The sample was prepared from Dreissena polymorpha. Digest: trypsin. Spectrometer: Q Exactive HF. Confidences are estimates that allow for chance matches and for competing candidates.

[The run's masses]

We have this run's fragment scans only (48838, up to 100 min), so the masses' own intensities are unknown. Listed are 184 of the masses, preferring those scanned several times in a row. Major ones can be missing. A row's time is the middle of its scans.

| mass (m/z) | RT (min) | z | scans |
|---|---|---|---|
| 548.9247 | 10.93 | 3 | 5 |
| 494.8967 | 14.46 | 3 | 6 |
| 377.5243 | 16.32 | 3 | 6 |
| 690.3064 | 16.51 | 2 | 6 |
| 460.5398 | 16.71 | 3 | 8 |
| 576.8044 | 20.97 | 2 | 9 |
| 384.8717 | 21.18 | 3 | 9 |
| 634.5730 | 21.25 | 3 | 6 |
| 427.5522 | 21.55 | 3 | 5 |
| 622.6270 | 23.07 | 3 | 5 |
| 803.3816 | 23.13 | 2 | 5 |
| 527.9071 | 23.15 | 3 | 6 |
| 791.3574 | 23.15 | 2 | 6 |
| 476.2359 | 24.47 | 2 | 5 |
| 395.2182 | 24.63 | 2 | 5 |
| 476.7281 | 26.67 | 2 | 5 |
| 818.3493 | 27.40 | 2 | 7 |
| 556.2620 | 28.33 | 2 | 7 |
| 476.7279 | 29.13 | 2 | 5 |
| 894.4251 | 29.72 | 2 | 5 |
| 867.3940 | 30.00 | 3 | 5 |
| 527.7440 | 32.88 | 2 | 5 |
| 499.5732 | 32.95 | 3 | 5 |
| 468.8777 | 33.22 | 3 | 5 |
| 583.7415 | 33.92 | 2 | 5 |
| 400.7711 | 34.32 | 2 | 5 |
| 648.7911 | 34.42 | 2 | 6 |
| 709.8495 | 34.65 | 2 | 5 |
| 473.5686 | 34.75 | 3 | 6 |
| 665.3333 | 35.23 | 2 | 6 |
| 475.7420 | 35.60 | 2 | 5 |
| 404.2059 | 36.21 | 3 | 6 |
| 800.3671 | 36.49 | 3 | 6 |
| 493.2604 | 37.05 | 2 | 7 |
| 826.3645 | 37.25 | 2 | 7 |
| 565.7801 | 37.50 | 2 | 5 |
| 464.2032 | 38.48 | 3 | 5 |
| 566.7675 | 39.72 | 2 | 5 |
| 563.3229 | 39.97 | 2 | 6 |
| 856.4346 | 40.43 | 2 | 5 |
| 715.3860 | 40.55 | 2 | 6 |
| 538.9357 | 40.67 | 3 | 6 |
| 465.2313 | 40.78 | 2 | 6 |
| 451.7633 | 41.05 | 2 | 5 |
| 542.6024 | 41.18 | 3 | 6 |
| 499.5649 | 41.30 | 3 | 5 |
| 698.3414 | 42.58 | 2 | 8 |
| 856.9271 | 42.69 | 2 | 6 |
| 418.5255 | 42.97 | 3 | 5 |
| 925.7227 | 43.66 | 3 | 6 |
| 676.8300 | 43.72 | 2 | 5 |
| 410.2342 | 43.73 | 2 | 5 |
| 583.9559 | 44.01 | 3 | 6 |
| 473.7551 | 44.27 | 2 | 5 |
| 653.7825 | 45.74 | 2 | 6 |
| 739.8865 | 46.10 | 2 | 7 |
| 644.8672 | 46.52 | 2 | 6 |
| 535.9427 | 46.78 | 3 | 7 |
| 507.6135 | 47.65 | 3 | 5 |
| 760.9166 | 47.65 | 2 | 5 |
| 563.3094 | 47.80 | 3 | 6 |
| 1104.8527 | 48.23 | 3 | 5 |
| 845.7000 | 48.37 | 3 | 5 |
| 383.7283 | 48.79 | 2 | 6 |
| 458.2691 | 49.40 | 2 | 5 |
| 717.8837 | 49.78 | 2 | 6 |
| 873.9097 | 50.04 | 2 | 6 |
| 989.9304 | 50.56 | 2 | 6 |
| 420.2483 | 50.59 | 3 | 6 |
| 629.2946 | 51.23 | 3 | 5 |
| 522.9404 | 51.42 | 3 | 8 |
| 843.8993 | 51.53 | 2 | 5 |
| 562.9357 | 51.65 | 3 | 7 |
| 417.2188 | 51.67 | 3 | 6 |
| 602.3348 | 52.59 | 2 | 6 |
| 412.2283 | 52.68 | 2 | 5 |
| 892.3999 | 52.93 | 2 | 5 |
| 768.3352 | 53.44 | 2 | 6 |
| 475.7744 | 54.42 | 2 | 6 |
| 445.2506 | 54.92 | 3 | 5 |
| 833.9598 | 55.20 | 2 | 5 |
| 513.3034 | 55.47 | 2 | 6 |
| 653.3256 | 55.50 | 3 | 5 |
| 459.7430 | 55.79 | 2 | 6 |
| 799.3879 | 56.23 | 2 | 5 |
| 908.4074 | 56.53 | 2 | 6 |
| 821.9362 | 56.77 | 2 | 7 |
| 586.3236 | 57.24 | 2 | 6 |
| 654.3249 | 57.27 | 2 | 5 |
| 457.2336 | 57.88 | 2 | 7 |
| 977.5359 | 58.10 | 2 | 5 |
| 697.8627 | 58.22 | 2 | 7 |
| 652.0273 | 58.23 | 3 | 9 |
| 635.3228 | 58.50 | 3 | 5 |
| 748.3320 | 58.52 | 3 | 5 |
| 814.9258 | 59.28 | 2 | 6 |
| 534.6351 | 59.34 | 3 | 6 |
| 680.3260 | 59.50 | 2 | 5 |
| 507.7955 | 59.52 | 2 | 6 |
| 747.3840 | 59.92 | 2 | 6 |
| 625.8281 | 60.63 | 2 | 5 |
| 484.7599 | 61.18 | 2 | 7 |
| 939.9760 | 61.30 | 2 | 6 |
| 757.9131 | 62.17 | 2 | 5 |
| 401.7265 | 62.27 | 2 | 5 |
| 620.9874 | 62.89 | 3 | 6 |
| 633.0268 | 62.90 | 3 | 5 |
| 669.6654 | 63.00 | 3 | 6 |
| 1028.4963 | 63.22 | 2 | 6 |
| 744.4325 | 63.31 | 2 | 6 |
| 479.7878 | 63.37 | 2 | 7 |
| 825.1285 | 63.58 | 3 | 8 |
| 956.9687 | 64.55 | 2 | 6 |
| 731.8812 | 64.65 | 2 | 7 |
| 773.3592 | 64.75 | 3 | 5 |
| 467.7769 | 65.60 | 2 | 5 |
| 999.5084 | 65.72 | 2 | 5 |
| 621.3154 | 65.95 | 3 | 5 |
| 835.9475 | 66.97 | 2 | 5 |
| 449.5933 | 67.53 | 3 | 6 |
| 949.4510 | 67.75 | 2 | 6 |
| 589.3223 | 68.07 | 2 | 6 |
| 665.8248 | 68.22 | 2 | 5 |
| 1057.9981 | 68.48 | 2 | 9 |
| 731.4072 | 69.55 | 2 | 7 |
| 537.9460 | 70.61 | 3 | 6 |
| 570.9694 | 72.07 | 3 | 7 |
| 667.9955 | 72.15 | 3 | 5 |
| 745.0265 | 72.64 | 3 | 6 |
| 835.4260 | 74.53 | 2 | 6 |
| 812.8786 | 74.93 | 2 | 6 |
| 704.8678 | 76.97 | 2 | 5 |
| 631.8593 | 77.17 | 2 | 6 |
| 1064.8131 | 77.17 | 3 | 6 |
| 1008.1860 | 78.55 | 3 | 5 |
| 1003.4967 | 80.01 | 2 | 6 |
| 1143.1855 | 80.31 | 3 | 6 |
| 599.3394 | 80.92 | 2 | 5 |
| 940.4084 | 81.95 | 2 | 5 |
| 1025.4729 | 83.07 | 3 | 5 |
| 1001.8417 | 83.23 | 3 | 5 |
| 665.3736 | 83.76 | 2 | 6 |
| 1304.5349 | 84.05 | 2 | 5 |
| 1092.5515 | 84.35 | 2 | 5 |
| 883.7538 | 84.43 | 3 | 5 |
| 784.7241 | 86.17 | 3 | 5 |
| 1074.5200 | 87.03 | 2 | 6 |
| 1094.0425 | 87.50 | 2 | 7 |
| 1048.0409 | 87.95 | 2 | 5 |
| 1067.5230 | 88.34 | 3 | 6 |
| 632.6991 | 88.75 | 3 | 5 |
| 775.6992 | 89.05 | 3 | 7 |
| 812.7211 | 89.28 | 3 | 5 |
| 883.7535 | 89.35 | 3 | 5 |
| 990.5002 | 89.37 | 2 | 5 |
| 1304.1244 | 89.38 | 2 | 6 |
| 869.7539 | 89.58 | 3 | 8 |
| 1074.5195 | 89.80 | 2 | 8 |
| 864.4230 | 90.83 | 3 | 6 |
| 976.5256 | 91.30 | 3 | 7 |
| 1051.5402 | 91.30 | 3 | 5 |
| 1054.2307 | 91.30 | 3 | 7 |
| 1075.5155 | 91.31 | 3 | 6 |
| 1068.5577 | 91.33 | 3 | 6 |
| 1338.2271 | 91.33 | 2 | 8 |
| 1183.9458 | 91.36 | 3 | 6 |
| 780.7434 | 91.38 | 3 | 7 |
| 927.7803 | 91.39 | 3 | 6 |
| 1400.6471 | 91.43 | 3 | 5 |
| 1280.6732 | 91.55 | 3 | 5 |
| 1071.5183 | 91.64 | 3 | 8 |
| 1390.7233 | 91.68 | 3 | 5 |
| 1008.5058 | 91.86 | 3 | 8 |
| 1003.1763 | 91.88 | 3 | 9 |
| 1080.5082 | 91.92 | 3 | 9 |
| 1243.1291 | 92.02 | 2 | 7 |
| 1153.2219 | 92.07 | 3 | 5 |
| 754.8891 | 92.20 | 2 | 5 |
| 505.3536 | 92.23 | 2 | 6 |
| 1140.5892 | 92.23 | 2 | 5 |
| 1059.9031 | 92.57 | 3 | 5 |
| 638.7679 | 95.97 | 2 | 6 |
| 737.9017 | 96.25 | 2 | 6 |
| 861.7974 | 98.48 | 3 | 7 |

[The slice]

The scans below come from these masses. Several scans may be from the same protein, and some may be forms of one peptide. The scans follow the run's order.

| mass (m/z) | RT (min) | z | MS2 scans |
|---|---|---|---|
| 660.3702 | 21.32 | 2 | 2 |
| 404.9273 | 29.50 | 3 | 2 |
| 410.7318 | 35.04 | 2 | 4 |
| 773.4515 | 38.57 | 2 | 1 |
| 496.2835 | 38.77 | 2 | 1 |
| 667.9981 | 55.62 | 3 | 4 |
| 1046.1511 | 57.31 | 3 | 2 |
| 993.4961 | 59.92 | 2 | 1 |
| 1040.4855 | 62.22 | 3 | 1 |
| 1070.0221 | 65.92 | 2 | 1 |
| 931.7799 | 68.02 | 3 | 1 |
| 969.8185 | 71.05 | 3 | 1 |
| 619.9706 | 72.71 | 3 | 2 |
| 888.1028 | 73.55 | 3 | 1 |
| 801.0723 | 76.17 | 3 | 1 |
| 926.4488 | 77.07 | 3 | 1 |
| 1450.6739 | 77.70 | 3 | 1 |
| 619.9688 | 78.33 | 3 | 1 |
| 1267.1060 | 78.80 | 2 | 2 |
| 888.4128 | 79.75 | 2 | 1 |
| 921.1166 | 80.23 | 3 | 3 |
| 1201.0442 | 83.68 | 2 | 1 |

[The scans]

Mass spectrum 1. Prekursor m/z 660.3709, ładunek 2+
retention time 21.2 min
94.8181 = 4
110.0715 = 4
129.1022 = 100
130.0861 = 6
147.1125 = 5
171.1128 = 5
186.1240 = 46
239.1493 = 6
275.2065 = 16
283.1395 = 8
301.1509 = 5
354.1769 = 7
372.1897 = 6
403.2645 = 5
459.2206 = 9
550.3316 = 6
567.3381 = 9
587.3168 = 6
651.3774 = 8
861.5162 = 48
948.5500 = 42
Best match: ADGKSPITFQKK
Probability: 99%
Assigned peaks:
m/z 129.1022: y1-H2O
m/z 130.0861: y1-NH3
m/z 147.1125: y1
m/z 186.1240: GK internal
m/z 275.2065: y2
m/z 301.1509: DGK internal
m/z 354.1769: b4-H2O
m/z 372.1897: b4
m/z 403.2645: y3
m/z 459.2206: b5
m/z 550.3316: y4
m/z 567.3381: y10^2
m/z 587.3168: b11^2
m/z 651.3774: y5
m/z 861.5162: y7
m/z 948.5500: y8

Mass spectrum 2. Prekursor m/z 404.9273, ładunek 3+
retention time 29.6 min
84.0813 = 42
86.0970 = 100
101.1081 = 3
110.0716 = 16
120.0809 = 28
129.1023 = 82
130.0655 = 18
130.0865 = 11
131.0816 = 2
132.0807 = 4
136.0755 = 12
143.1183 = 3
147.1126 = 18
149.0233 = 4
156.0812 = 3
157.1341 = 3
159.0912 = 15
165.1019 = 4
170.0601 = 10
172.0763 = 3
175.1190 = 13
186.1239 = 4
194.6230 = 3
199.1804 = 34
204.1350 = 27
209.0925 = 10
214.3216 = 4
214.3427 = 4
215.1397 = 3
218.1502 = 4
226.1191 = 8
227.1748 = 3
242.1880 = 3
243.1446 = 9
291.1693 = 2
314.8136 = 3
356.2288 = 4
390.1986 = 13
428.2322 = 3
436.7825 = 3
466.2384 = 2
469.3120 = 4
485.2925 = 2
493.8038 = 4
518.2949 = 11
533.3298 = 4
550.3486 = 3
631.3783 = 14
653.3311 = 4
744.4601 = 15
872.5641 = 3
Best match: LINKLLKADGK
Probability: 99%
Assigned peaks:
m/z 84.0813: Imm-K-NH3
m/z 86.0970: Imm-L/I
m/z 101.1081: Imm-K
m/z 129.1023: y1-H2O
m/z 130.0865: y1-NH3
m/z 147.1126: y1
m/z 186.1239: y2-H2O
m/z 199.1804: a2
m/z 204.1350: y2
m/z 227.1748: b2
m/z 242.1880: KL internal
m/z 243.1446: NK internal
m/z 356.2288: INK internal
m/z 390.1986: y4
m/z 436.7825: y8^2
m/z 469.3120: b4
m/z 485.2925: y9-NH3^2
m/z 493.8038: y9^2
m/z 518.2949: y5
m/z 550.3486: y10^2
m/z 631.3783: y6
m/z 744.4601: y7
m/z 872.5641: y8

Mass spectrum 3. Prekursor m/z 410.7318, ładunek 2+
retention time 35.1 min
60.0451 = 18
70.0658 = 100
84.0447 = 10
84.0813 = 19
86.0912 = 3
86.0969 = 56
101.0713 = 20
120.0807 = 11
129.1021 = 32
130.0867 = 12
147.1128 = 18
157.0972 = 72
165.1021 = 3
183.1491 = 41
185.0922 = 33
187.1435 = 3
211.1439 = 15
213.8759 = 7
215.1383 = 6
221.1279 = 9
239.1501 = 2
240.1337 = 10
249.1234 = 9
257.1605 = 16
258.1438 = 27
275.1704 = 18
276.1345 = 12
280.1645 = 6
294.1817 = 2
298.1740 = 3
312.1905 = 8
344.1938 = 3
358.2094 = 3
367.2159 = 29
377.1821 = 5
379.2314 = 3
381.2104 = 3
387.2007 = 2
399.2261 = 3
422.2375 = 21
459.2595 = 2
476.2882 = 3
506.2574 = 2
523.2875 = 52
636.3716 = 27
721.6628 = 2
Best match: SPITFQK
Probability: 99%
Assigned peaks:
m/z 60.0451: a1
m/z 70.0658: Imm-P
m/z 84.0447: Imm-Q-NH3
m/z 84.0813: Imm-K-NH3
m/z 86.0969: Imm-L/I
m/z 101.0713: Imm-Q
m/z 120.0807: Imm-F
m/z 129.1021: y1-H2O
m/z 130.0867: y1-NH3
m/z 147.1128: y1
m/z 157.0972: a2
m/z 183.1491: PI-CO internal
m/z 185.0922: b2
m/z 187.1435: IT-CO internal
m/z 211.1439: PI internal
m/z 215.1383: IT internal
m/z 221.1279: TF-CO internal
m/z 249.1234: TF internal
m/z 257.1605: y2-H2O
m/z 258.1438: y2-NH3
m/z 275.1704: y2
m/z 276.1345: FQ internal
m/z 280.1645: b3-H2O
m/z 294.1817: PIT-H2O internal
m/z 298.1740: b3
m/z 312.1905: PIT internal
m/z 358.2094: y6-H2O^2
m/z 367.2159: y6^2
m/z 377.1821: TFQ internal
m/z 381.2104: b4-H2O
m/z 399.2261: b4
m/z 422.2375: y3
m/z 459.2595: PITF internal
m/z 506.2574: y4-NH3
m/z 523.2875: y4
m/z 636.3716: y5

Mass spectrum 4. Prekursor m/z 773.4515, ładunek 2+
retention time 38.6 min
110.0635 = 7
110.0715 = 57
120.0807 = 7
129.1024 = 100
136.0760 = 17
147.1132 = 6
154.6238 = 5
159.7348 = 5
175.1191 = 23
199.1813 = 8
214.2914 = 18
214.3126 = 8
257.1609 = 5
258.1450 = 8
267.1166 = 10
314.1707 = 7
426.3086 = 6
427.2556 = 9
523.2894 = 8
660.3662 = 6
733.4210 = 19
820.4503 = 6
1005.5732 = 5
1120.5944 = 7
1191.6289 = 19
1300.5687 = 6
Best match: LLKADGKSPITFQK
Probability: 99%
Assigned peaks:
m/z 120.0807: Imm-F
m/z 129.1024: y1-H2O
m/z 147.1132: y1
m/z 199.1813: a2
m/z 257.1609: y2-H2O
m/z 258.1450: y2-NH3
m/z 426.3086: b4
m/z 523.2894: y4
m/z 660.3662: y12^2
m/z 733.4210: y6
m/z 820.4503: y7
m/z 1005.5732: y9
m/z 1120.5944: y10
m/z 1191.6289: y11

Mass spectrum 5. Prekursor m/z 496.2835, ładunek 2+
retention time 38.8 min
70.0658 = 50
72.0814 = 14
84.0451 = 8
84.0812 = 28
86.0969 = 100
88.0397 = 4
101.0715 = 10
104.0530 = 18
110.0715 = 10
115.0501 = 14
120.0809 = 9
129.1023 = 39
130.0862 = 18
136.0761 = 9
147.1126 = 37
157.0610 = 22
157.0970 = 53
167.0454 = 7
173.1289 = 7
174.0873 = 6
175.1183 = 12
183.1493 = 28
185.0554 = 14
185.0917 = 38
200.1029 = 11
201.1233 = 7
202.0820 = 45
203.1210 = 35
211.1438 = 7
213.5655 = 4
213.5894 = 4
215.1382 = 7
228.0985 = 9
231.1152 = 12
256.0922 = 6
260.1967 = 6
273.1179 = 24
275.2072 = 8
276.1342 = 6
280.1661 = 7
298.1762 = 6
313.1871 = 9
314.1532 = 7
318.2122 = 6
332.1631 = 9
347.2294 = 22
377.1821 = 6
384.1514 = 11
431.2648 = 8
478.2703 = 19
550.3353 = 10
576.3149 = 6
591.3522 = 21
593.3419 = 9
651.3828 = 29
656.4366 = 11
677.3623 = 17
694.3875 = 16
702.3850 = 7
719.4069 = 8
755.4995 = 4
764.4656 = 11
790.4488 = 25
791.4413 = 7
Relative to scan 3, the neutral mass is about 171.10 Da heavier. Recurring here: scan 3's b2, b3 and y1. Shifted by that mass: scan 3's y3 to 593.3419 (y4 here), y4 to 694.3875 (y5 here).
Best match: SPITFQK[+43.0058]K
Probability: 75%
Competing matches: [+43.0058]-SPITFQKK (confidence 5%)
Same sequence; the site is what is uncertain.
Assigned peaks (top candidate):
m/z 70.0658: Imm-P
m/z 84.0451: Imm-Q-NH3
m/z 84.0812: Imm-K-NH3
m/z 86.0969: Imm-L/I
m/z 101.0715: Imm-Q
m/z 120.0809: Imm-F
m/z 129.1023: y1-H2O
m/z 130.0862: y1-NH3
m/z 147.1126: y1
m/z 157.0970: a2
m/z 185.0917: b2
m/z 280.1661: b3-H2O
m/z 298.1762: b3
m/z 318.2122: y2
m/z 377.1821: TFQ internal
m/z 576.3149: y4-NH3
m/z 593.3419: y4
m/z 677.3623: y5-NH3
m/z 694.3875: y5
m/z 790.4488: y6-NH3

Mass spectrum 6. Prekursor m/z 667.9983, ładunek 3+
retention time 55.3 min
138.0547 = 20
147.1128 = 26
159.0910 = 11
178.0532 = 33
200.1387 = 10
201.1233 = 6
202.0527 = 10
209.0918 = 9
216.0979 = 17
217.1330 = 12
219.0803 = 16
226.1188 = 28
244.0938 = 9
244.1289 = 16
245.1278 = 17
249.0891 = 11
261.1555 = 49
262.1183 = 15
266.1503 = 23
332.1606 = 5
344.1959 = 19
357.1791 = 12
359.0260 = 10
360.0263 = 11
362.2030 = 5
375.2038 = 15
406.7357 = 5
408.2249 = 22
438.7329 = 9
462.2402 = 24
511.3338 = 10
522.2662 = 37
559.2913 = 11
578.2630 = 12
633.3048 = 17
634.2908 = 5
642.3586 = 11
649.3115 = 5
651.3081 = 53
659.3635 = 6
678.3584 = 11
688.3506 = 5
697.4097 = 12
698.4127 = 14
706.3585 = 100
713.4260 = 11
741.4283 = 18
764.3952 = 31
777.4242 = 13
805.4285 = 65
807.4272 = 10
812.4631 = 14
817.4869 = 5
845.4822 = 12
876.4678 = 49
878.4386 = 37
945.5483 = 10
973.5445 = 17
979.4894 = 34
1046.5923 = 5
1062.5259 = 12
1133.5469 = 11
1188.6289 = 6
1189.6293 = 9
Best match: KVM[+15.9949]SPFVAM[+15.9949]TNIENFNK
Probability: 99%
Assigned peaks:
m/z 147.1128: y1
m/z 216.0979: TN internal
m/z 217.1330: PF-CO internal
m/z 219.0803: AM[+15.9949] internal
m/z 244.0938: EN internal
m/z 244.1289: y2-NH3
m/z 245.1278: PF internal
m/z 249.0891: M[+15.9949]T internal
m/z 261.1555: y2
m/z 262.1183: NF internal
m/z 332.1606: SPF internal
m/z 344.1959: PFV internal
m/z 357.1791: NIE internal
m/z 375.2038: b3
m/z 408.2249: y3
m/z 438.7329: b8^2
m/z 462.2402: b4
m/z 522.2662: y4
m/z 559.2913: b5
m/z 633.3048: y5-H2O
m/z 634.2908: y5-NH3
m/z 642.3586: b6-CH4SO
m/z 651.3081: y5
m/z 688.3506: b6-H2O
m/z 706.3585: b6
m/z 741.4283: b7-CH4SO
m/z 764.3952: y6
m/z 805.4285: b7
m/z 812.4631: b8-CH4SO
m/z 876.4678: b8
m/z 878.4386: y7
m/z 979.4894: y8
m/z 1062.5259: y9-CH4SO

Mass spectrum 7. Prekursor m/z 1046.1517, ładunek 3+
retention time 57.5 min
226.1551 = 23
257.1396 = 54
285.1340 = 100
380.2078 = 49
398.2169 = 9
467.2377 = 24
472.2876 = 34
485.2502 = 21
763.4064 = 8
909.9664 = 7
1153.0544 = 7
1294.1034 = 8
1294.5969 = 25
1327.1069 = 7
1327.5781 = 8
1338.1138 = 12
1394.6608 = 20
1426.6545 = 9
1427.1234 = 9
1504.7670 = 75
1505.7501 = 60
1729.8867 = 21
Best match: HFLSPADDEM[+15.9949]C[+57.0215]SPKPC[+57.0215]SIGQVYQPSIR isolated at M+1
Probability: 85%
Assigned peaks:
m/z 226.1551: PK internal
m/z 257.1396: a2
m/z 285.1340: b2
m/z 380.2078: b3-H2O
m/z 398.2169: b3
m/z 467.2377: b4-H2O
m/z 472.2876: y4
m/z 485.2502: b4
m/z 763.4064: y6
m/z 1504.7670: y13
m/z 1729.8867: y15

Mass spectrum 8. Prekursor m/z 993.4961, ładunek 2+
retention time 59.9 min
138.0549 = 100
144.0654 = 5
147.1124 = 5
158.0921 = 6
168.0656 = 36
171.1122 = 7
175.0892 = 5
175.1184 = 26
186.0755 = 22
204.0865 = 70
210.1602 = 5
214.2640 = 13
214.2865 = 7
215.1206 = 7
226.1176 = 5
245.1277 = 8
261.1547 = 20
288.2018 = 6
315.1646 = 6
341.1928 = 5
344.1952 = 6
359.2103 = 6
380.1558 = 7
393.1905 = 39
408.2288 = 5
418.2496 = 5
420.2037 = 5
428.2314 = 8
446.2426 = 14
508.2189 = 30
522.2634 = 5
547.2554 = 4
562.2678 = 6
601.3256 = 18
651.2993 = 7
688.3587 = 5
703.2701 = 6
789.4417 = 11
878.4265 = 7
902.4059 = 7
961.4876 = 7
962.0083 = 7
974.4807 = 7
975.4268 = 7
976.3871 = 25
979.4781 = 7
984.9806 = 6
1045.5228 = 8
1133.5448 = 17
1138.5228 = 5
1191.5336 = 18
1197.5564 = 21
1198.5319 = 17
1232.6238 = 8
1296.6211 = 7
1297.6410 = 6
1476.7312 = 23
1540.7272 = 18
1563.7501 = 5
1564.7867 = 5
Against scan 6, the neutral mass is about 16.00 Da lighter. The peaks in common include scan 6's y1, y2, y3, y4, y5, y7 and y8. Shifted by that mass: that scan's b3 to 359.2103, b4 to 446.2426, b7 to 789.4417.
Best match: KVMSPFVAM[+15.9949]TNIENFNK
Probability: 99%
Assigned peaks:
m/z 147.1124: y1
m/z 210.1602: b2-H2O
m/z 261.1547: y2
m/z 344.1952: PFV internal
m/z 359.2103: b3
m/z 408.2288: y3
m/z 418.2496: a4
m/z 428.2314: b4-H2O
m/z 446.2426: b4
m/z 522.2634: y4
m/z 562.2678: PFVAM[+15.9949] internal
m/z 651.2993: y5
m/z 789.4417: b7
m/z 878.4265: y7
m/z 961.4876: y8-H2O
m/z 979.4781: y8
m/z 984.9806: precursor-NH3^2
m/z 1197.5564: y10
m/z 1232.6238: y11-CH4SO
m/z 1296.6211: y11
m/z 1540.7272: y13

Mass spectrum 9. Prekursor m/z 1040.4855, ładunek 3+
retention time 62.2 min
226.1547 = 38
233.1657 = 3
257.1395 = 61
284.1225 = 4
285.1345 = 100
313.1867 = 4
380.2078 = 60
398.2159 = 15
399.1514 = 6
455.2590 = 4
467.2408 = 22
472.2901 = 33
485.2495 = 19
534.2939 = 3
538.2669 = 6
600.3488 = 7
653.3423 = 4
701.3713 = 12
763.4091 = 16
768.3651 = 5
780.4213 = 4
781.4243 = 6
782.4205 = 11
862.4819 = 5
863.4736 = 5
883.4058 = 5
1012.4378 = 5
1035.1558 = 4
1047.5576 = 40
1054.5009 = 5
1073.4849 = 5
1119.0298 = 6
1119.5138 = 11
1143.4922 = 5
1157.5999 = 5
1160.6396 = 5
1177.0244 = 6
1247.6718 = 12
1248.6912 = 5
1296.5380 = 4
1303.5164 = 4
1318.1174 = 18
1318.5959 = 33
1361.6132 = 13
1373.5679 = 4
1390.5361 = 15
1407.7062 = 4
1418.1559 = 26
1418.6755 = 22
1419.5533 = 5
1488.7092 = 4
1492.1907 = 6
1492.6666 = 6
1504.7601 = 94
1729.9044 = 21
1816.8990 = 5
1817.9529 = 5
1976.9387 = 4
Best match: HFLSPADDEMC[+57.0215]SPKPC[+57.0215]SIGQVYQPSIR
Probability: 99%
Assigned peaks:
m/z 226.1547: PK internal
m/z 257.1395: a2
m/z 284.1225: PAD internal
m/z 285.1345: b2
m/z 313.1867: SPK internal
m/z 380.2078: b3-H2O
m/z 398.2159: b3
m/z 399.1514: PADD internal
m/z 455.2590: y4-NH3
m/z 467.2408: b4-H2O
m/z 472.2901: y4
m/z 485.2495: b4
m/z 600.3488: y5
m/z 653.3423: b6
m/z 763.4091: y6
m/z 768.3651: b7
m/z 862.4819: y7
m/z 883.4058: b8
m/z 1012.4378: b9
m/z 1047.5576: y9
m/z 1054.5009: y18^2
m/z 1119.0298: y19^2
m/z 1143.4922: b10
m/z 1160.6396: y10
m/z 1247.6718: y11
m/z 1303.5164: b11
m/z 1318.1174: y23^2
m/z 1361.6132: y24^2
m/z 1390.5361: b12
m/z 1407.7062: y12
m/z 1418.1559: y25^2
m/z 1504.7601: y13
m/z 1729.9044: y15
m/z 1976.9387: y17

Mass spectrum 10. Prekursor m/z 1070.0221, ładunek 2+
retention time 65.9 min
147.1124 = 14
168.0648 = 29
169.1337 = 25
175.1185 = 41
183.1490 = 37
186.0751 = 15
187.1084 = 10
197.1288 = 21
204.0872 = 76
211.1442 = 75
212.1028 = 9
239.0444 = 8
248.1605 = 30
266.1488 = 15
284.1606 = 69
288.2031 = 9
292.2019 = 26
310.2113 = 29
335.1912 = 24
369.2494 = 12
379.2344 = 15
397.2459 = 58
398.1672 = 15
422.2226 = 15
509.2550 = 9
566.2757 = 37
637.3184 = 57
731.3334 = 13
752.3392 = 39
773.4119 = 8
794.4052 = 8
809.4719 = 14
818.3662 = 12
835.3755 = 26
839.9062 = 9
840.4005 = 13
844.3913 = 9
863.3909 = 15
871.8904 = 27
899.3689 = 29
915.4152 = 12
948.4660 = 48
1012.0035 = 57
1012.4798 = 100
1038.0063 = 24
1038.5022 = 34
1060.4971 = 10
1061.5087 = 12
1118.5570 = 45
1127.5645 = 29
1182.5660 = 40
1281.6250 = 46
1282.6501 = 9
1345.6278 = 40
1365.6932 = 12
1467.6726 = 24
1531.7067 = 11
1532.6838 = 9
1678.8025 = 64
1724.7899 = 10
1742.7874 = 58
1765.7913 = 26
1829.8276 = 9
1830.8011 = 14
Best match: LPVSPNGEYGILM[+15.9949]DAGSSSTK
Probability: 99%
Assigned peaks:
m/z 147.1124: y1
m/z 169.1337: PV-CO internal
m/z 183.1490: a2
m/z 187.1084: VS internal
m/z 197.1288: PV internal
m/z 211.1442: b2
m/z 212.1028: PN internal
m/z 248.1605: y2
m/z 266.1488: PVS-H2O internal
m/z 284.1606: PVS internal
m/z 292.2019: b3-H2O
m/z 310.2113: b3
m/z 335.1912: y3
m/z 369.2494: a4
m/z 379.2344: b4-H2O
m/z 397.2459: b4
m/z 398.1672: PNGE internal
m/z 422.2226: y4
m/z 509.2550: y5
m/z 566.2757: y6
m/z 637.3184: y7
m/z 752.3392: y8
m/z 794.4052: b8
m/z 835.3755: y9-CH4SO
m/z 863.3909: y17-NH3^2
m/z 871.8904: y17^2
m/z 899.3689: y9
m/z 915.4152: y18^2
m/z 948.4660: y10-CH4SO
m/z 1061.5087: precursor-NH3^2
m/z 1127.5645: b11
m/z 1182.5660: y12
m/z 1281.6250: y13-CH4SO
m/z 1345.6278: y13
m/z 1531.7067: y15
m/z 1724.7899: y17-H2O
m/z 1742.7874: y17
m/z 1829.8276: y18

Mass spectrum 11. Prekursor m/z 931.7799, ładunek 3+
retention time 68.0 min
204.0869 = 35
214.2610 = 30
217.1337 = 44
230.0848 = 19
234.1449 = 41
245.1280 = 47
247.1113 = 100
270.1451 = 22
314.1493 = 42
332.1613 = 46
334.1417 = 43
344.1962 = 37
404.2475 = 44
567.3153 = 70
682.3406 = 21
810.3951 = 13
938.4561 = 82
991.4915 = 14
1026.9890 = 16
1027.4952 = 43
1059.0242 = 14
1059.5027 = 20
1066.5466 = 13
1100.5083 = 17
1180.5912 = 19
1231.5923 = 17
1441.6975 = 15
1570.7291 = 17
Best match: VM[+15.9949]SPFVAM[+15.9949]TNIENFNKGAQDYGLSK
Probability: 99%
Assigned peaks:
m/z 217.1337: PF-CO internal
m/z 234.1449: y2
m/z 245.1280: PF internal
m/z 247.1113: b2
m/z 270.1451: b3-CH4SO
m/z 314.1493: SPF-H2O internal
m/z 332.1613: SPF internal
m/z 334.1417: b3
m/z 344.1962: PFV internal
m/z 404.2475: y4
m/z 567.3153: y5
m/z 682.3406: y6
m/z 810.3951: y7
m/z 938.4561: y9
m/z 1066.5466: y10
m/z 1180.5912: y11
m/z 1441.6975: y13
m/z 1570.7291: y14

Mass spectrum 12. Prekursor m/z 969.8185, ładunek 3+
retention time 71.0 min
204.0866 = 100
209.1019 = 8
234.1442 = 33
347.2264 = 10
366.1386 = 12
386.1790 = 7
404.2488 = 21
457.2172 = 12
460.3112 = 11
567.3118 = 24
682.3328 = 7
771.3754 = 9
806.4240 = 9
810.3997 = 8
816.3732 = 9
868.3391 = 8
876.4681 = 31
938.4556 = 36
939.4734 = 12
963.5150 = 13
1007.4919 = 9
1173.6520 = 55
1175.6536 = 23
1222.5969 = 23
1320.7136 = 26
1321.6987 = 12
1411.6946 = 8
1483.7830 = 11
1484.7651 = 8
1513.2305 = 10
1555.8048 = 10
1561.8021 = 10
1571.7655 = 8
Best match: KVM[+15.9949]SPFVAMTNIENFNKGAQDYGLSK isolated at M+2
Probability: 80%
Assigned peaks:
m/z 234.1442: y2
m/z 347.2264: y3
m/z 404.2488: y4
m/z 567.3118: y5
m/z 682.3328: y6
m/z 810.3997: y7
m/z 876.4681: b8
m/z 938.4556: y9
m/z 1007.4919: b9
m/z 1222.5969: b11

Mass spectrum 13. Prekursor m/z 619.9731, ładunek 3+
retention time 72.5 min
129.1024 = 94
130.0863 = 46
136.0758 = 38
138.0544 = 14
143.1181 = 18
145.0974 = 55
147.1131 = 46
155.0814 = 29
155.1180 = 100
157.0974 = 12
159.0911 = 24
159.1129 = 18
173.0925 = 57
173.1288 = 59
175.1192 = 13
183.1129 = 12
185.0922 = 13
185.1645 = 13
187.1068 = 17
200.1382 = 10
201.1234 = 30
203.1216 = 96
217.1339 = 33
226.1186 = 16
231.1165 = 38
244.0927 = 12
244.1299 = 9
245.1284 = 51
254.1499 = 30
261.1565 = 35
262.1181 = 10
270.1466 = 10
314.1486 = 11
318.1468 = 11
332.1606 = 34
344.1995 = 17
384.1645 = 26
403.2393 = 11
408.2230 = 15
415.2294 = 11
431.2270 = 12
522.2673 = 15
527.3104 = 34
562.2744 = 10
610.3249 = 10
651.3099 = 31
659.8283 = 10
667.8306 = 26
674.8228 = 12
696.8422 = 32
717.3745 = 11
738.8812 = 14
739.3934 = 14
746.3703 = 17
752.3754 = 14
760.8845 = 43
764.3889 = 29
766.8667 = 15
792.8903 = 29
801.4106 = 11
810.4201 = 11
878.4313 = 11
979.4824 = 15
Relative to scan 8, this peptide measures about 128.08 Da lighter. The peaks in common include scan 8's y1, y2, y3, y4, y5, y7 and y8.
Best match: VMSPFVAM[+15.9949]TNIENFNK
Probability: 90%
Assigned peaks:
m/z 129.1024: y1-H2O
m/z 130.0863: y1-NH3
m/z 147.1131: y1
m/z 203.1216: a2
m/z 231.1165: b2
m/z 244.1299: y2-NH3
m/z 261.1565: y2
m/z 314.1486: SPF-H2O internal
m/z 318.1468: b3
m/z 332.1606: SPF internal
m/z 344.1995: PFV internal
m/z 408.2230: y3
m/z 431.2270: SPFV internal
m/z 522.2673: y4
m/z 562.2744: b5
m/z 651.3099: y5
m/z 764.3889: y6
m/z 878.4313: y7
m/z 979.4824: y8

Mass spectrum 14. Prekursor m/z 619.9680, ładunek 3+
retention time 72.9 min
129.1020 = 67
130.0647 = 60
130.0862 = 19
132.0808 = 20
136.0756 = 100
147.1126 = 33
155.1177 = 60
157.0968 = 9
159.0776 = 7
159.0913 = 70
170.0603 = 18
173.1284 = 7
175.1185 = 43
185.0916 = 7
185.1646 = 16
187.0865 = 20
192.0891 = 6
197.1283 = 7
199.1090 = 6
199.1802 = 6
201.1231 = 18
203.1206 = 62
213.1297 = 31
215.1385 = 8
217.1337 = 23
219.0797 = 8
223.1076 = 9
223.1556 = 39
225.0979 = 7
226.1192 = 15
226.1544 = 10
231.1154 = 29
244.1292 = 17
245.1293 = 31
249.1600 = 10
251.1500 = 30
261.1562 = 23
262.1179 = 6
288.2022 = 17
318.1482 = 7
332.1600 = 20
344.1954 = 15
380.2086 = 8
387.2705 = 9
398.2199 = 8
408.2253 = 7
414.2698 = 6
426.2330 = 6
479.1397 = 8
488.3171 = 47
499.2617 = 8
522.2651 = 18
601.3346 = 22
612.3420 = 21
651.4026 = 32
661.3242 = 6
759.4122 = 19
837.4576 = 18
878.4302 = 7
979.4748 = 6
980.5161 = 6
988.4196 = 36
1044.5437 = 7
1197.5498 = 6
The same precursor as scan 13 and at about the same time. Recurring here: that scan's b2, b3, y1, y2, y3, y4, y7 and y8.
Best match: VMSPFVAM[+15.9949]TNIENFNK
Probability: 99%
Assigned peaks:
m/z 129.1020: y1-H2O
m/z 130.0862: y1-NH3
m/z 147.1126: y1
m/z 203.1206: a2
m/z 231.1154: b2
m/z 244.1292: y2-NH3
m/z 261.1562: y2
m/z 318.1482: b3
m/z 408.2253: y3
m/z 522.2651: y4
m/z 878.4302: y7
m/z 979.4748: y8
m/z 1197.5498: y10

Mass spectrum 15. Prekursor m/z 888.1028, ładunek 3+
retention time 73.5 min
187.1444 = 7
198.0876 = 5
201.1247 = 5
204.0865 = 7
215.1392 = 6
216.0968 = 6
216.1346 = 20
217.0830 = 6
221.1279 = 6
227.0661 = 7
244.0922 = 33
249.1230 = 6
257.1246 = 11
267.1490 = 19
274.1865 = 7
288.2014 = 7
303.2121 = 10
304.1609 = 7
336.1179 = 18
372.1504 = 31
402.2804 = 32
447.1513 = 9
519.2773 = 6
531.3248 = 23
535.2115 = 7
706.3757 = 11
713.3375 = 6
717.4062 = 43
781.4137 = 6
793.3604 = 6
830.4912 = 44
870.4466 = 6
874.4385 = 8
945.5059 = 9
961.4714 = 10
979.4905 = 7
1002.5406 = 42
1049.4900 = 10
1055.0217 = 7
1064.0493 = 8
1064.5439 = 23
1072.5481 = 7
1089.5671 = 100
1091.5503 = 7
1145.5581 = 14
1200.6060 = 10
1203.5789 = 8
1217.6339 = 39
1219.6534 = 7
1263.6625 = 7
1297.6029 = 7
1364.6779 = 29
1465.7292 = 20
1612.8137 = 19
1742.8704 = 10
Best match: GAQDYGLSKEFTFQSGDLWEVRK isolated at M+1
Probability: 99%
Assigned peaks:
m/z 198.0876: QS-H2O internal
m/z 201.1247: LS internal
m/z 216.0968: QS internal
m/z 216.1346: SK internal
m/z 221.1279: FT-CO internal
m/z 244.0922: QD internal
m/z 249.1230: FT internal
m/z 257.1246: b3
m/z 303.2121: y2
m/z 336.1179: DYG internal
m/z 372.1504: b4
m/z 402.2804: y3
m/z 531.3248: y4
m/z 535.2115: b5
m/z 717.4062: y5
m/z 830.4912: y6
m/z 945.5059: y7
m/z 1002.5406: y8
m/z 1049.4900: b10
m/z 1055.0217: y18-H2O^2
m/z 1064.0493: y18^2
m/z 1064.5439: y18^2 isotope
m/z 1072.5481: y9-NH3
m/z 1089.5671: y9
m/z 1145.5581: y19^2
m/z 1200.6060: y10-NH3
m/z 1217.6339: y10
m/z 1297.6029: b12
m/z 1364.6779: y11
m/z 1465.7292: y12
m/z 1612.8137: y13

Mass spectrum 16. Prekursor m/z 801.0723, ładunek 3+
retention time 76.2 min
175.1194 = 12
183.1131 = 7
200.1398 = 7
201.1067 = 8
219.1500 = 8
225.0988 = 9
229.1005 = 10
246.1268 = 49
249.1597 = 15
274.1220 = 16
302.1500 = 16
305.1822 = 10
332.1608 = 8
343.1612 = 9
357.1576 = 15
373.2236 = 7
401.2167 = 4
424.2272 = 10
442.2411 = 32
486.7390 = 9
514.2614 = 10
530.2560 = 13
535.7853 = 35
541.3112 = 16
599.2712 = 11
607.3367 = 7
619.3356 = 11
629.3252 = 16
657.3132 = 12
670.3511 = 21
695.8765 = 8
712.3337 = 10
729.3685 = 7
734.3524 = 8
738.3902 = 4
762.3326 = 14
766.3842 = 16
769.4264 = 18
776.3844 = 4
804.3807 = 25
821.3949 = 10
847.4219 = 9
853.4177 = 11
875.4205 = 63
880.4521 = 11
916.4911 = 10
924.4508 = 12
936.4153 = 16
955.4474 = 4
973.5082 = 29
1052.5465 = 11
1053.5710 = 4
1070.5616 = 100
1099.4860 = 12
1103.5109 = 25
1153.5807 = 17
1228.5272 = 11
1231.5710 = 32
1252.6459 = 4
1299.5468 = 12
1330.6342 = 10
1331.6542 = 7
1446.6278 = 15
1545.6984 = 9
Best match: IYGWHFAPMQVPGFVEVHSAK isolated at M+1
Probability: 99%
Assigned peaks:
m/z 200.1398: y2-H2O
m/z 201.1067: PM-CO internal
m/z 225.0988: HS internal
m/z 229.1005: PM internal
m/z 249.1597: a2
m/z 302.1500: PGF internal
m/z 305.1822: y3
m/z 357.1576: PMQ internal
m/z 401.2167: VPGF internal
m/z 424.2272: y4-H2O
m/z 442.2411: y4
m/z 486.7390: b8^2
m/z 535.7853: y10^2
m/z 541.3112: y5
m/z 629.3252: PGFVEV internal
m/z 657.3132: b5
m/z 670.3511: y6
m/z 734.3524: b13-NH3^2
m/z 769.4264: y7
m/z 776.3844: a6
m/z 804.3807: b6
m/z 847.4219: a7
m/z 875.4205: b7
m/z 916.4911: y8
m/z 973.5082: y9
m/z 1052.5465: y10-H2O
m/z 1070.5616: y10
m/z 1103.5109: b9
m/z 1231.5710: b10
m/z 1330.6342: b11

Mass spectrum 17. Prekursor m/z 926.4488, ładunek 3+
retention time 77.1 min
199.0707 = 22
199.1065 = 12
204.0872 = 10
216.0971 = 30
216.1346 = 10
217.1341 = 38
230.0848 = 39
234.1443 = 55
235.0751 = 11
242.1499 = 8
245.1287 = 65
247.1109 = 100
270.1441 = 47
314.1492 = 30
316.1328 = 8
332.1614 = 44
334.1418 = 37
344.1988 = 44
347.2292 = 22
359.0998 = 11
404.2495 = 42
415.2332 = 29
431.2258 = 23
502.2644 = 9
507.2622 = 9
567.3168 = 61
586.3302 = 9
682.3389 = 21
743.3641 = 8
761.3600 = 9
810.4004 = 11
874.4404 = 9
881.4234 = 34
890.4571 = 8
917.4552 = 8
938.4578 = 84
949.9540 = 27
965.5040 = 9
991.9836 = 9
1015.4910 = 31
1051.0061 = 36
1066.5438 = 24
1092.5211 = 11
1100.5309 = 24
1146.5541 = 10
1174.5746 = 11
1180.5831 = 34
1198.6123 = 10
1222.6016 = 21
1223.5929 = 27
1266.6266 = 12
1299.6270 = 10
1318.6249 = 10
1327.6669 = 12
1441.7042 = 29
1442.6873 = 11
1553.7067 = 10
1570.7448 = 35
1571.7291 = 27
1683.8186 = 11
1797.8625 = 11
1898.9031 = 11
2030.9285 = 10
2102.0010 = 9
Relative to scan 11, this peptide measures about 15.99 Da lighter. Shared peaks include scan 11's y5, y6, y7, y9, y10, y11, y13 and y14.
Best match: VM[+15.9949]SPFVAMTNIENFNKGAQDYGLSK
Probability: 99%
Assigned peaks:
m/z 216.0971: TN internal
m/z 216.1346: y2-H2O
m/z 217.1341: PF-CO internal
m/z 234.1443: y2
m/z 235.0751: M[+15.9949]S internal
m/z 245.1287: PF internal
m/z 247.1109: b2
m/z 270.1441: b3-CH4SO
m/z 314.1492: SPF-H2O internal
m/z 316.1328: b3-H2O
m/z 332.1614: SPF internal
m/z 334.1418: b3
m/z 344.1988: PFV internal
m/z 347.2292: y3
m/z 404.2495: y4
m/z 415.2332: PFVA internal
m/z 431.2258: SPFV internal
m/z 567.3168: y5
m/z 682.3389: y6
m/z 810.4004: y7
m/z 881.4234: y8
m/z 938.4578: y9
m/z 949.9540: y17^2
m/z 1015.4910: y18^2
m/z 1051.0061: y19^2
m/z 1066.5438: y10
m/z 1100.5309: y20^2
m/z 1180.5831: y11
m/z 1222.6016: y22^2
m/z 1318.6249: b12-H2O
m/z 1327.6669: y12
m/z 1441.7042: y13
m/z 1553.7067: y14-NH3
m/z 1570.7448: y14
m/z 1683.8186: y15
m/z 1797.8625: y16
m/z 1898.9031: y17

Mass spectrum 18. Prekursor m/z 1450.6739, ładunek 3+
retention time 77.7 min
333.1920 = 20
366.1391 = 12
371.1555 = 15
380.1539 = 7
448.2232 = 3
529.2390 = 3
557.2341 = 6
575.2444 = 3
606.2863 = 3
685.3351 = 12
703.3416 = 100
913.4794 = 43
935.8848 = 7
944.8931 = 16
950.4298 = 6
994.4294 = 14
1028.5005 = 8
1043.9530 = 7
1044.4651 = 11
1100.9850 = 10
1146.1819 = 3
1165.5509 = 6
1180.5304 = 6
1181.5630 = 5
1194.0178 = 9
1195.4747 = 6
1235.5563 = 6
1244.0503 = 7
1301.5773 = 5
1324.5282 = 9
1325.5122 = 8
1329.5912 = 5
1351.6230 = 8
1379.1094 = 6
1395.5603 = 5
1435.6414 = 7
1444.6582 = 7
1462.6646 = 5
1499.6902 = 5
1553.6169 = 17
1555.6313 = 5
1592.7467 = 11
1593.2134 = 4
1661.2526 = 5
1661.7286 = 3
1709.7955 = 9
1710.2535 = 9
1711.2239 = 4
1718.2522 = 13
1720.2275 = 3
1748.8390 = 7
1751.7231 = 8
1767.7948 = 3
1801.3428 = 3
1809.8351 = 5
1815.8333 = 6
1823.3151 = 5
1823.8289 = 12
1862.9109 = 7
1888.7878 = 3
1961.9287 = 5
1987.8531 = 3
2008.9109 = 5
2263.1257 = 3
Best match: MEQNYDREEEAGTPTHVVNWVN[+0.9840]GVLQGEHDPIPGTDWK isolated at M+1
Probability: 80%
Competing matches: MEQNYDREEEAGTPTHVVN[+0.9840]WVNGVLQGEHDPIPGTDWK isolated at M+1 (confidence 5%)
Assigned peaks (top candidate):
m/z 333.1920: y2
m/z 371.1555: PGTD internal
m/z 448.2232: y3
m/z 557.2341: PGTDW internal
m/z 606.2863: y5
m/z 685.3351: y6-H2O
m/z 703.3416: y6
m/z 913.4794: y8
m/z 935.8848: b16-H2O^2
m/z 944.8931: b16^2
m/z 994.4294: b17^2
m/z 1028.5005: y9
m/z 1043.9530: b18^2
m/z 1100.9850: b19^2
m/z 1165.5509: y10
m/z 1181.5630: y21^2
m/z 1194.0178: b20^2
m/z 1195.4747: b9
m/z 1324.5282: b10
m/z 1329.5912: b23^2
m/z 1351.6230: y12
m/z 1379.1094: b24^2
m/z 1395.5603: b11
m/z 1435.6414: b25^2
m/z 1444.6582: precursor-NH3^3
m/z 1462.6646: y13-NH3
m/z 1499.6902: b26^2
m/z 1553.6169: b13
m/z 1592.7467: y14
m/z 1661.2526: b29^2
m/z 1710.2535: b30-NH3^2
m/z 1748.8390: y16
m/z 1751.7231: b15
m/z 1823.8289: b32^2
m/z 1888.7878: b16
m/z 1987.8531: b17
m/z 2008.9109: b36^2

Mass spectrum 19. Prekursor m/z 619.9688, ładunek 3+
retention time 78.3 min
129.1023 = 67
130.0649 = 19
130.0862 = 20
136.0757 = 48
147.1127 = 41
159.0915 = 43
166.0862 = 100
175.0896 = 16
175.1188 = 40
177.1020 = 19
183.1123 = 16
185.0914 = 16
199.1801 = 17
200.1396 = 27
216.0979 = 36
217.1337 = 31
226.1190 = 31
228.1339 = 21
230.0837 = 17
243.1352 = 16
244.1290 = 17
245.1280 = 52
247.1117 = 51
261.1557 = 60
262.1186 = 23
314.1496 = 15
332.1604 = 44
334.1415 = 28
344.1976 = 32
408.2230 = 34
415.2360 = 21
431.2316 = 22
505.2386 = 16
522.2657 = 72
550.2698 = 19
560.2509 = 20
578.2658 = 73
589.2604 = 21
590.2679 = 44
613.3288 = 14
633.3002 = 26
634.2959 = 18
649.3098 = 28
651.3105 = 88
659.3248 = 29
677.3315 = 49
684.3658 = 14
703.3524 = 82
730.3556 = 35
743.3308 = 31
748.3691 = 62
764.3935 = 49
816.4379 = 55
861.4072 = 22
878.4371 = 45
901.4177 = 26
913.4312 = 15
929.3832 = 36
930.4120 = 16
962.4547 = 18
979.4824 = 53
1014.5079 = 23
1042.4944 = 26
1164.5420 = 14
Same precursor as scan 14, but 5 min later. A modification may sit on another residue here, which would move the fragments between the two sites. Recurring here: that scan's y1, y2, y3, y4, y7 and y8.
Best match: VM[+15.9949]SPFVAMTNIENFNK
Probability: 99%
Assigned peaks:
m/z 129.1023: y1-H2O
m/z 130.0862: y1-NH3
m/z 147.1127: y1
m/z 183.1123: b2-CH4SO
m/z 185.0914: SP internal
m/z 200.1396: NI-CO internal
m/z 216.0979: TN internal
m/z 217.1337: PF-CO internal
m/z 228.1339: NI internal
m/z 243.1352: IE internal
m/z 244.1290: y2-NH3
m/z 245.1280: PF internal
m/z 247.1117: b2
m/z 261.1557: y2
m/z 262.1186: NF internal
m/z 314.1496: SPF-H2O internal
m/z 332.1604: SPF internal
m/z 334.1415: b3
m/z 344.1976: PFV internal
m/z 408.2230: y3
m/z 415.2360: PFVA internal
m/z 431.2316: SPFV internal
m/z 505.2386: y4-NH3
m/z 522.2657: y4
m/z 550.2698: a5
m/z 560.2509: b5-H2O
m/z 578.2658: b5
m/z 633.3002: y5-H2O
m/z 651.3105: y5
m/z 659.3248: b6-H2O
m/z 677.3315: b6
m/z 730.3556: b7-H2O
m/z 748.3691: b7
m/z 764.3935: y6
m/z 861.4072: b8-H2O
m/z 878.4371: y7
m/z 962.4547: b9-H2O
m/z 979.4824: y8
m/z 1164.5420: y10-NH3

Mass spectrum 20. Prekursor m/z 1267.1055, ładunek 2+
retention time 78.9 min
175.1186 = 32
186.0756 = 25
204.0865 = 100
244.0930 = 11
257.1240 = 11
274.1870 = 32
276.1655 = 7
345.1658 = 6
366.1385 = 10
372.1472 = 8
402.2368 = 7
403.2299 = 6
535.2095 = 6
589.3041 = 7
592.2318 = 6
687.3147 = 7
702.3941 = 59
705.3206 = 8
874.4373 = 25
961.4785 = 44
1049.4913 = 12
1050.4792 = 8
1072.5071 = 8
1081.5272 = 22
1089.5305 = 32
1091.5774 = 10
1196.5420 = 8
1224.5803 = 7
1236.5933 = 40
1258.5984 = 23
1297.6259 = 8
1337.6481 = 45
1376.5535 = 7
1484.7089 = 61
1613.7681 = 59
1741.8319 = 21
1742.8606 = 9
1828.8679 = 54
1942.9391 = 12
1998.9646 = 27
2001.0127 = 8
Best match: GAQDYGLSKEFTFQSGDLWEVR
Probability: 99%
Assigned peaks:
m/z 175.1186: y1
m/z 244.0930: QD internal
m/z 257.1240: b3
m/z 274.1870: y2
m/z 372.1472: b4
m/z 403.2299: y3
m/z 535.2095: b5
m/z 589.3041: y4
m/z 592.2318: b6
m/z 687.3147: b7-H2O
m/z 702.3941: y5
m/z 705.3206: b7
m/z 874.4373: y7
m/z 961.4785: y8
m/z 1049.4913: b10
m/z 1072.5071: y9-NH3
m/z 1081.5272: y18^2
m/z 1089.5305: y9
m/z 1196.5420: b11
m/z 1236.5933: y10
m/z 1258.5984: precursor-NH3^2
m/z 1297.6259: b12
m/z 1337.6481: y11
m/z 1484.7089: y12
m/z 1613.7681: y13
m/z 1741.8319: y14
m/z 1828.8679: y15
m/z 1998.9646: y17

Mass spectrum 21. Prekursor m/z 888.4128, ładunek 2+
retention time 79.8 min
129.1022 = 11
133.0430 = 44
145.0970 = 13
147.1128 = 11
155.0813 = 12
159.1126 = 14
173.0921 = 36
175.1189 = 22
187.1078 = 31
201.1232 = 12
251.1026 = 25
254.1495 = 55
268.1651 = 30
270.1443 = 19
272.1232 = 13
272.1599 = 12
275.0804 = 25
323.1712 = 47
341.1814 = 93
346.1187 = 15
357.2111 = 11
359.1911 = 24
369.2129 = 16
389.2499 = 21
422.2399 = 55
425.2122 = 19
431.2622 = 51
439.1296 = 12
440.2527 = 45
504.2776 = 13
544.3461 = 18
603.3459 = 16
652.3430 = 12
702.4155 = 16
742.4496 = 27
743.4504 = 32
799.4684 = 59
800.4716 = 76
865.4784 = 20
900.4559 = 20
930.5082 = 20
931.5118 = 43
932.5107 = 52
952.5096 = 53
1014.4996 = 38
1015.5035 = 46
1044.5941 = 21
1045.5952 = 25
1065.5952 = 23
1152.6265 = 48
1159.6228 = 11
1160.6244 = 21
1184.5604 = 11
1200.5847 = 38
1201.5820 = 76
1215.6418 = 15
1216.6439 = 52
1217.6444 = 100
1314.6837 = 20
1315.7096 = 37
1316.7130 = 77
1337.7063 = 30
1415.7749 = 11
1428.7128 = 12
Best match: DYC[+57.0215]GQSLSYVVDTLR
Probability: 90%
Assigned peaks:
m/z 133.0430: Imm-C(cam)
m/z 175.1189: y1
m/z 251.1026: a2
m/z 389.2499: y3
m/z 439.1296: b3
m/z 504.2776: y4
m/z 603.3459: y5
m/z 702.4155: y6
m/z 865.4784: y7
m/z 952.5096: y8
m/z 1065.5952: y9
m/z 1152.6265: y10
m/z 1337.7063: y12

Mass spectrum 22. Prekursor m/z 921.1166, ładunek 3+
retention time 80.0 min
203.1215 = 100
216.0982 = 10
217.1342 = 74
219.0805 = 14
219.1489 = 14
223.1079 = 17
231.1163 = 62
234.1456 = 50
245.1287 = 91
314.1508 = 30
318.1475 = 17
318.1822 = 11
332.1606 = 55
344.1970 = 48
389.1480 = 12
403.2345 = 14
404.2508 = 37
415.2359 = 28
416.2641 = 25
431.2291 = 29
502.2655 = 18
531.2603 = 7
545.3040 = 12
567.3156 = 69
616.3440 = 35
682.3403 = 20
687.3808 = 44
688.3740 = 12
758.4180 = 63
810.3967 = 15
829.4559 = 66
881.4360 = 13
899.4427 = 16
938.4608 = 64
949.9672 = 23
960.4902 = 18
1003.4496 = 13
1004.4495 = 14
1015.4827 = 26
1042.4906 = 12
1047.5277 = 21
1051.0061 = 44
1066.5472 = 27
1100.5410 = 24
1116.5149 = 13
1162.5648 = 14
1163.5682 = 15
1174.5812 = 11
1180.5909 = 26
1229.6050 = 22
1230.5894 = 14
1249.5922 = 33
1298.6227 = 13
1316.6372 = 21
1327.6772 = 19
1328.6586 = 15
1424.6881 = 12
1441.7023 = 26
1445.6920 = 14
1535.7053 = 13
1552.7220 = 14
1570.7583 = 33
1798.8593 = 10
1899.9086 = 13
Relative to scan 17, this peptide measures about 16.00 Da lighter. Recurring here: scan 17's y11, y12, y13, y14, y17^2, y18^2, y19^2 and y20^2. Moved by the same mass: that scan's b2 to 231.1163, b3 to 318.1475.
Best match: VMSPFVAMTNIENFNKGAQDYGLSK
Probability: 99%
Assigned peaks:
m/z 203.1215: a2
m/z 216.0982: TN internal
m/z 217.1342: PF-CO internal
m/z 219.0805: MS internal
m/z 231.1163: b2
m/z 234.1456: y2
m/z 245.1287: PF internal
m/z 314.1508: SPF-H2O internal
m/z 318.1475: b3
m/z 318.1822: FVA internal
m/z 332.1606: SPF internal
m/z 344.1970: PFV internal
m/z 404.2508: y4
m/z 415.2359: PFVA internal
m/z 431.2291: SPFV internal
m/z 567.3156: y5
m/z 682.3403: y6
m/z 810.3967: y7
m/z 881.4360: y8
m/z 899.4427: y16^2
m/z 938.4608: y9
m/z 949.9672: y17^2
m/z 1015.4827: y18^2
m/z 1042.4906: y19-NH3^2
m/z 1051.0061: y19^2
m/z 1066.5472: y10
m/z 1100.5410: y20^2
m/z 1163.5682: y11-NH3
m/z 1174.5812: b11-NH3
m/z 1180.5909: y11
m/z 1327.6772: y12
m/z 1424.6881: y13-NH3
m/z 1441.7023: y13
m/z 1552.7220: y14-H2O
m/z 1570.7583: y14

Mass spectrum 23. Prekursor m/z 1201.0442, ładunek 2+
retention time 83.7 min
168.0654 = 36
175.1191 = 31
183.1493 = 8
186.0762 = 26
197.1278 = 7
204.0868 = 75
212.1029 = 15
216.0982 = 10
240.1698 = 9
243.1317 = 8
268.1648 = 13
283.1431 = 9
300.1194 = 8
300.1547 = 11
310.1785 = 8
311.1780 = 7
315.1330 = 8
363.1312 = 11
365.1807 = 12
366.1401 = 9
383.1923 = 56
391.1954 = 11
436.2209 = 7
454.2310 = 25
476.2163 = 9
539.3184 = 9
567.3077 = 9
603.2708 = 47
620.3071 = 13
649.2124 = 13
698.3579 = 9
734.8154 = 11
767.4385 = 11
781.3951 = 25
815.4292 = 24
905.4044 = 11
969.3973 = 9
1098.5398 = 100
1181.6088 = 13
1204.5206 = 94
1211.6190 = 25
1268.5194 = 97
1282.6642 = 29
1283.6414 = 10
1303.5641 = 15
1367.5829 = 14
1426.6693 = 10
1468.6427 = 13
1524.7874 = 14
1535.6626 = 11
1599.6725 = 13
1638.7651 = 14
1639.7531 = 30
Best match: FSPGIDALMTVPSDM[+15.9949]SDYFYK isolated at M+1
Probability: 90%
Assigned peaks:
m/z 268.1648: PGI internal
m/z 300.1194: PSD internal
m/z 300.1547: IDA internal
m/z 310.1785: y2
m/z 383.1923: PGID internal
m/z 454.2310: PGIDA internal
m/z 603.2708: y4-NH3
m/z 620.3071: y4
m/z 649.2124: PSDM[+15.9949]SD internal
m/z 734.8154: y12^2
m/z 905.4044: y7-CH4SO
m/z 969.3973: y7
m/z 1204.5206: y10-CH4SO
m/z 1211.6190: b12-H2O
m/z 1268.5194: y10
m/z 1367.5829: y11
m/z 1468.6427: y12
m/z 1599.6725: y13

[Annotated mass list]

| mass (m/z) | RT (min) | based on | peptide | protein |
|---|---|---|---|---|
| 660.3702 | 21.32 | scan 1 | ADGKSPITFQKK | Calponin-homology (CH) domain-containing protein (A0A9D4S1G5) |
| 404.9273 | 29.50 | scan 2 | LINKLLKADGK | Calponin-homology (CH) domain-containing protein (A0A9D4S1G5) |
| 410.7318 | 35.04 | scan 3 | SPITFQK | Calponin-homology (CH) domain-containing protein (A0A9D4S1G5) |
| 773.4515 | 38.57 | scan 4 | LLKADGKSPITFQK | Calponin-homology (CH) domain-containing protein (A0A9D4S1G5) |
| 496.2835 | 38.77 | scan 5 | SPITFQK[+43.0058]K (site uncertain) | Calponin-homology (CH) domain-containing protein (A0A9D4S1G5) |
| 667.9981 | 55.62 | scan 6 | KVM[+15.9949]SPFVAM[+15.9949]TNIENFNK | Calponin-homology (CH) domain-containing protein (A0A9D4S1G5) |
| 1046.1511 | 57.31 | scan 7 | HFLSPADDEM[+15.9949]C[+57.0215]SPKPC[+57.0215]SIGQVYQPSIR isolated at M+1 | Uncharacterized protein (A0A9D4KAV0) |
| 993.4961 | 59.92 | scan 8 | KVMSPFVAM[+15.9949]TNIENFNK | Calponin-homology (CH) domain-containing protein (A0A9D4S1G5) |
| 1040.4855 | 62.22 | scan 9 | HFLSPADDEMC[+57.0215]SPKPC[+57.0215]SIGQVYQPSIR | Uncharacterized protein (A0A9D4KAV0) |
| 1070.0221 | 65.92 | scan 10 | LPVSPNGEYGILM[+15.9949]DAGSSSTK | Uncharacterized protein (A0A9D4KAV0) |
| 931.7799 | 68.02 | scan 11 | VM[+15.9949]SPFVAM[+15.9949]TNIENFNKGAQDYGLSK | Calponin-homology (CH) domain-containing protein (A0A9D4S1G5) |
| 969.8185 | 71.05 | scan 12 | KVM[+15.9949]SPFVAMTNIENFNKGAQDYGLSK isolated at M+2 (uncertain) | Calponin-homology (CH) domain-containing protein (A0A9D4S1G5), if the peptide is right |
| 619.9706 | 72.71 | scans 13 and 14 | VMSPFVAM[+15.9949]TNIENFNK | Calponin-homology (CH) domain-containing protein (A0A9D4S1G5) |
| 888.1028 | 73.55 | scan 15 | GAQDYGLSKEFTFQSGDLWEVRK isolated at M+1 | Calponin-homology (CH) domain-containing protein (A0A9D4S1G5) |
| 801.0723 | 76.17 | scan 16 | IYGWHFAPMQVPGFVEVHSAK isolated at M+1 | Uncharacterized protein (A0A9D4KAV0) |
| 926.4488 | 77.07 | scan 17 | VM[+15.9949]SPFVAMTNIENFNKGAQDYGLSK | Calponin-homology (CH) domain-containing protein (A0A9D4S1G5) |
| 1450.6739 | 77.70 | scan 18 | MEQNYDREEEAGTPTHVVNWVN[+0.9840]GVLQGEHDPIPGTDWK isolated at M+1 (uncertain) | Calponin-homology (CH) domain-containing protein (A0A9D4S1G5) |
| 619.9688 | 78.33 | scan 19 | VM[+15.9949]SPFVAMTNIENFNK | Calponin-homology (CH) domain-containing protein (A0A9D4S1G5) |
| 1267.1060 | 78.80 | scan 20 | GAQDYGLSKEFTFQSGDLWEVR | Calponin-homology (CH) domain-containing protein (A0A9D4S1G5) |
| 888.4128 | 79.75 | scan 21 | DYC[+57.0215]GQSLSYVVDTLR | Uncharacterized protein (A0A9D4KAV0) |
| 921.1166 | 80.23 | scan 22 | VMSPFVAMTNIENFNKGAQDYGLSK | Calponin-homology (CH) domain-containing protein (A0A9D4S1G5) |
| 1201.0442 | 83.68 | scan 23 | FSPGIDALMTVPSDM[+15.9949]SDYFYK isolated at M+1 | Uncharacterized protein (A0A9D4KAV0) |

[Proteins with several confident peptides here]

- Scans 1, 2, 3, 4, 5, 6, 8, 11, 13, 14, 15, 17, 18, 19, 20 and 22: 11 peptides of Calponin-homology (CH) domain-containing protein (DPMN_010357, A0A9D4S1G5). These scans cover residues 20-57 and 72-129 of its 166 residues. Scan 12 may belong here too.
- Scans 7, 9, 10, 16, 21 and 23: 5 peptides of Uncharacterized protein (DPMN_109762, A0A9D4KAV0). These scans cover residues 18-38, 41-82, 281-307 and 344-358 of its 427 residues.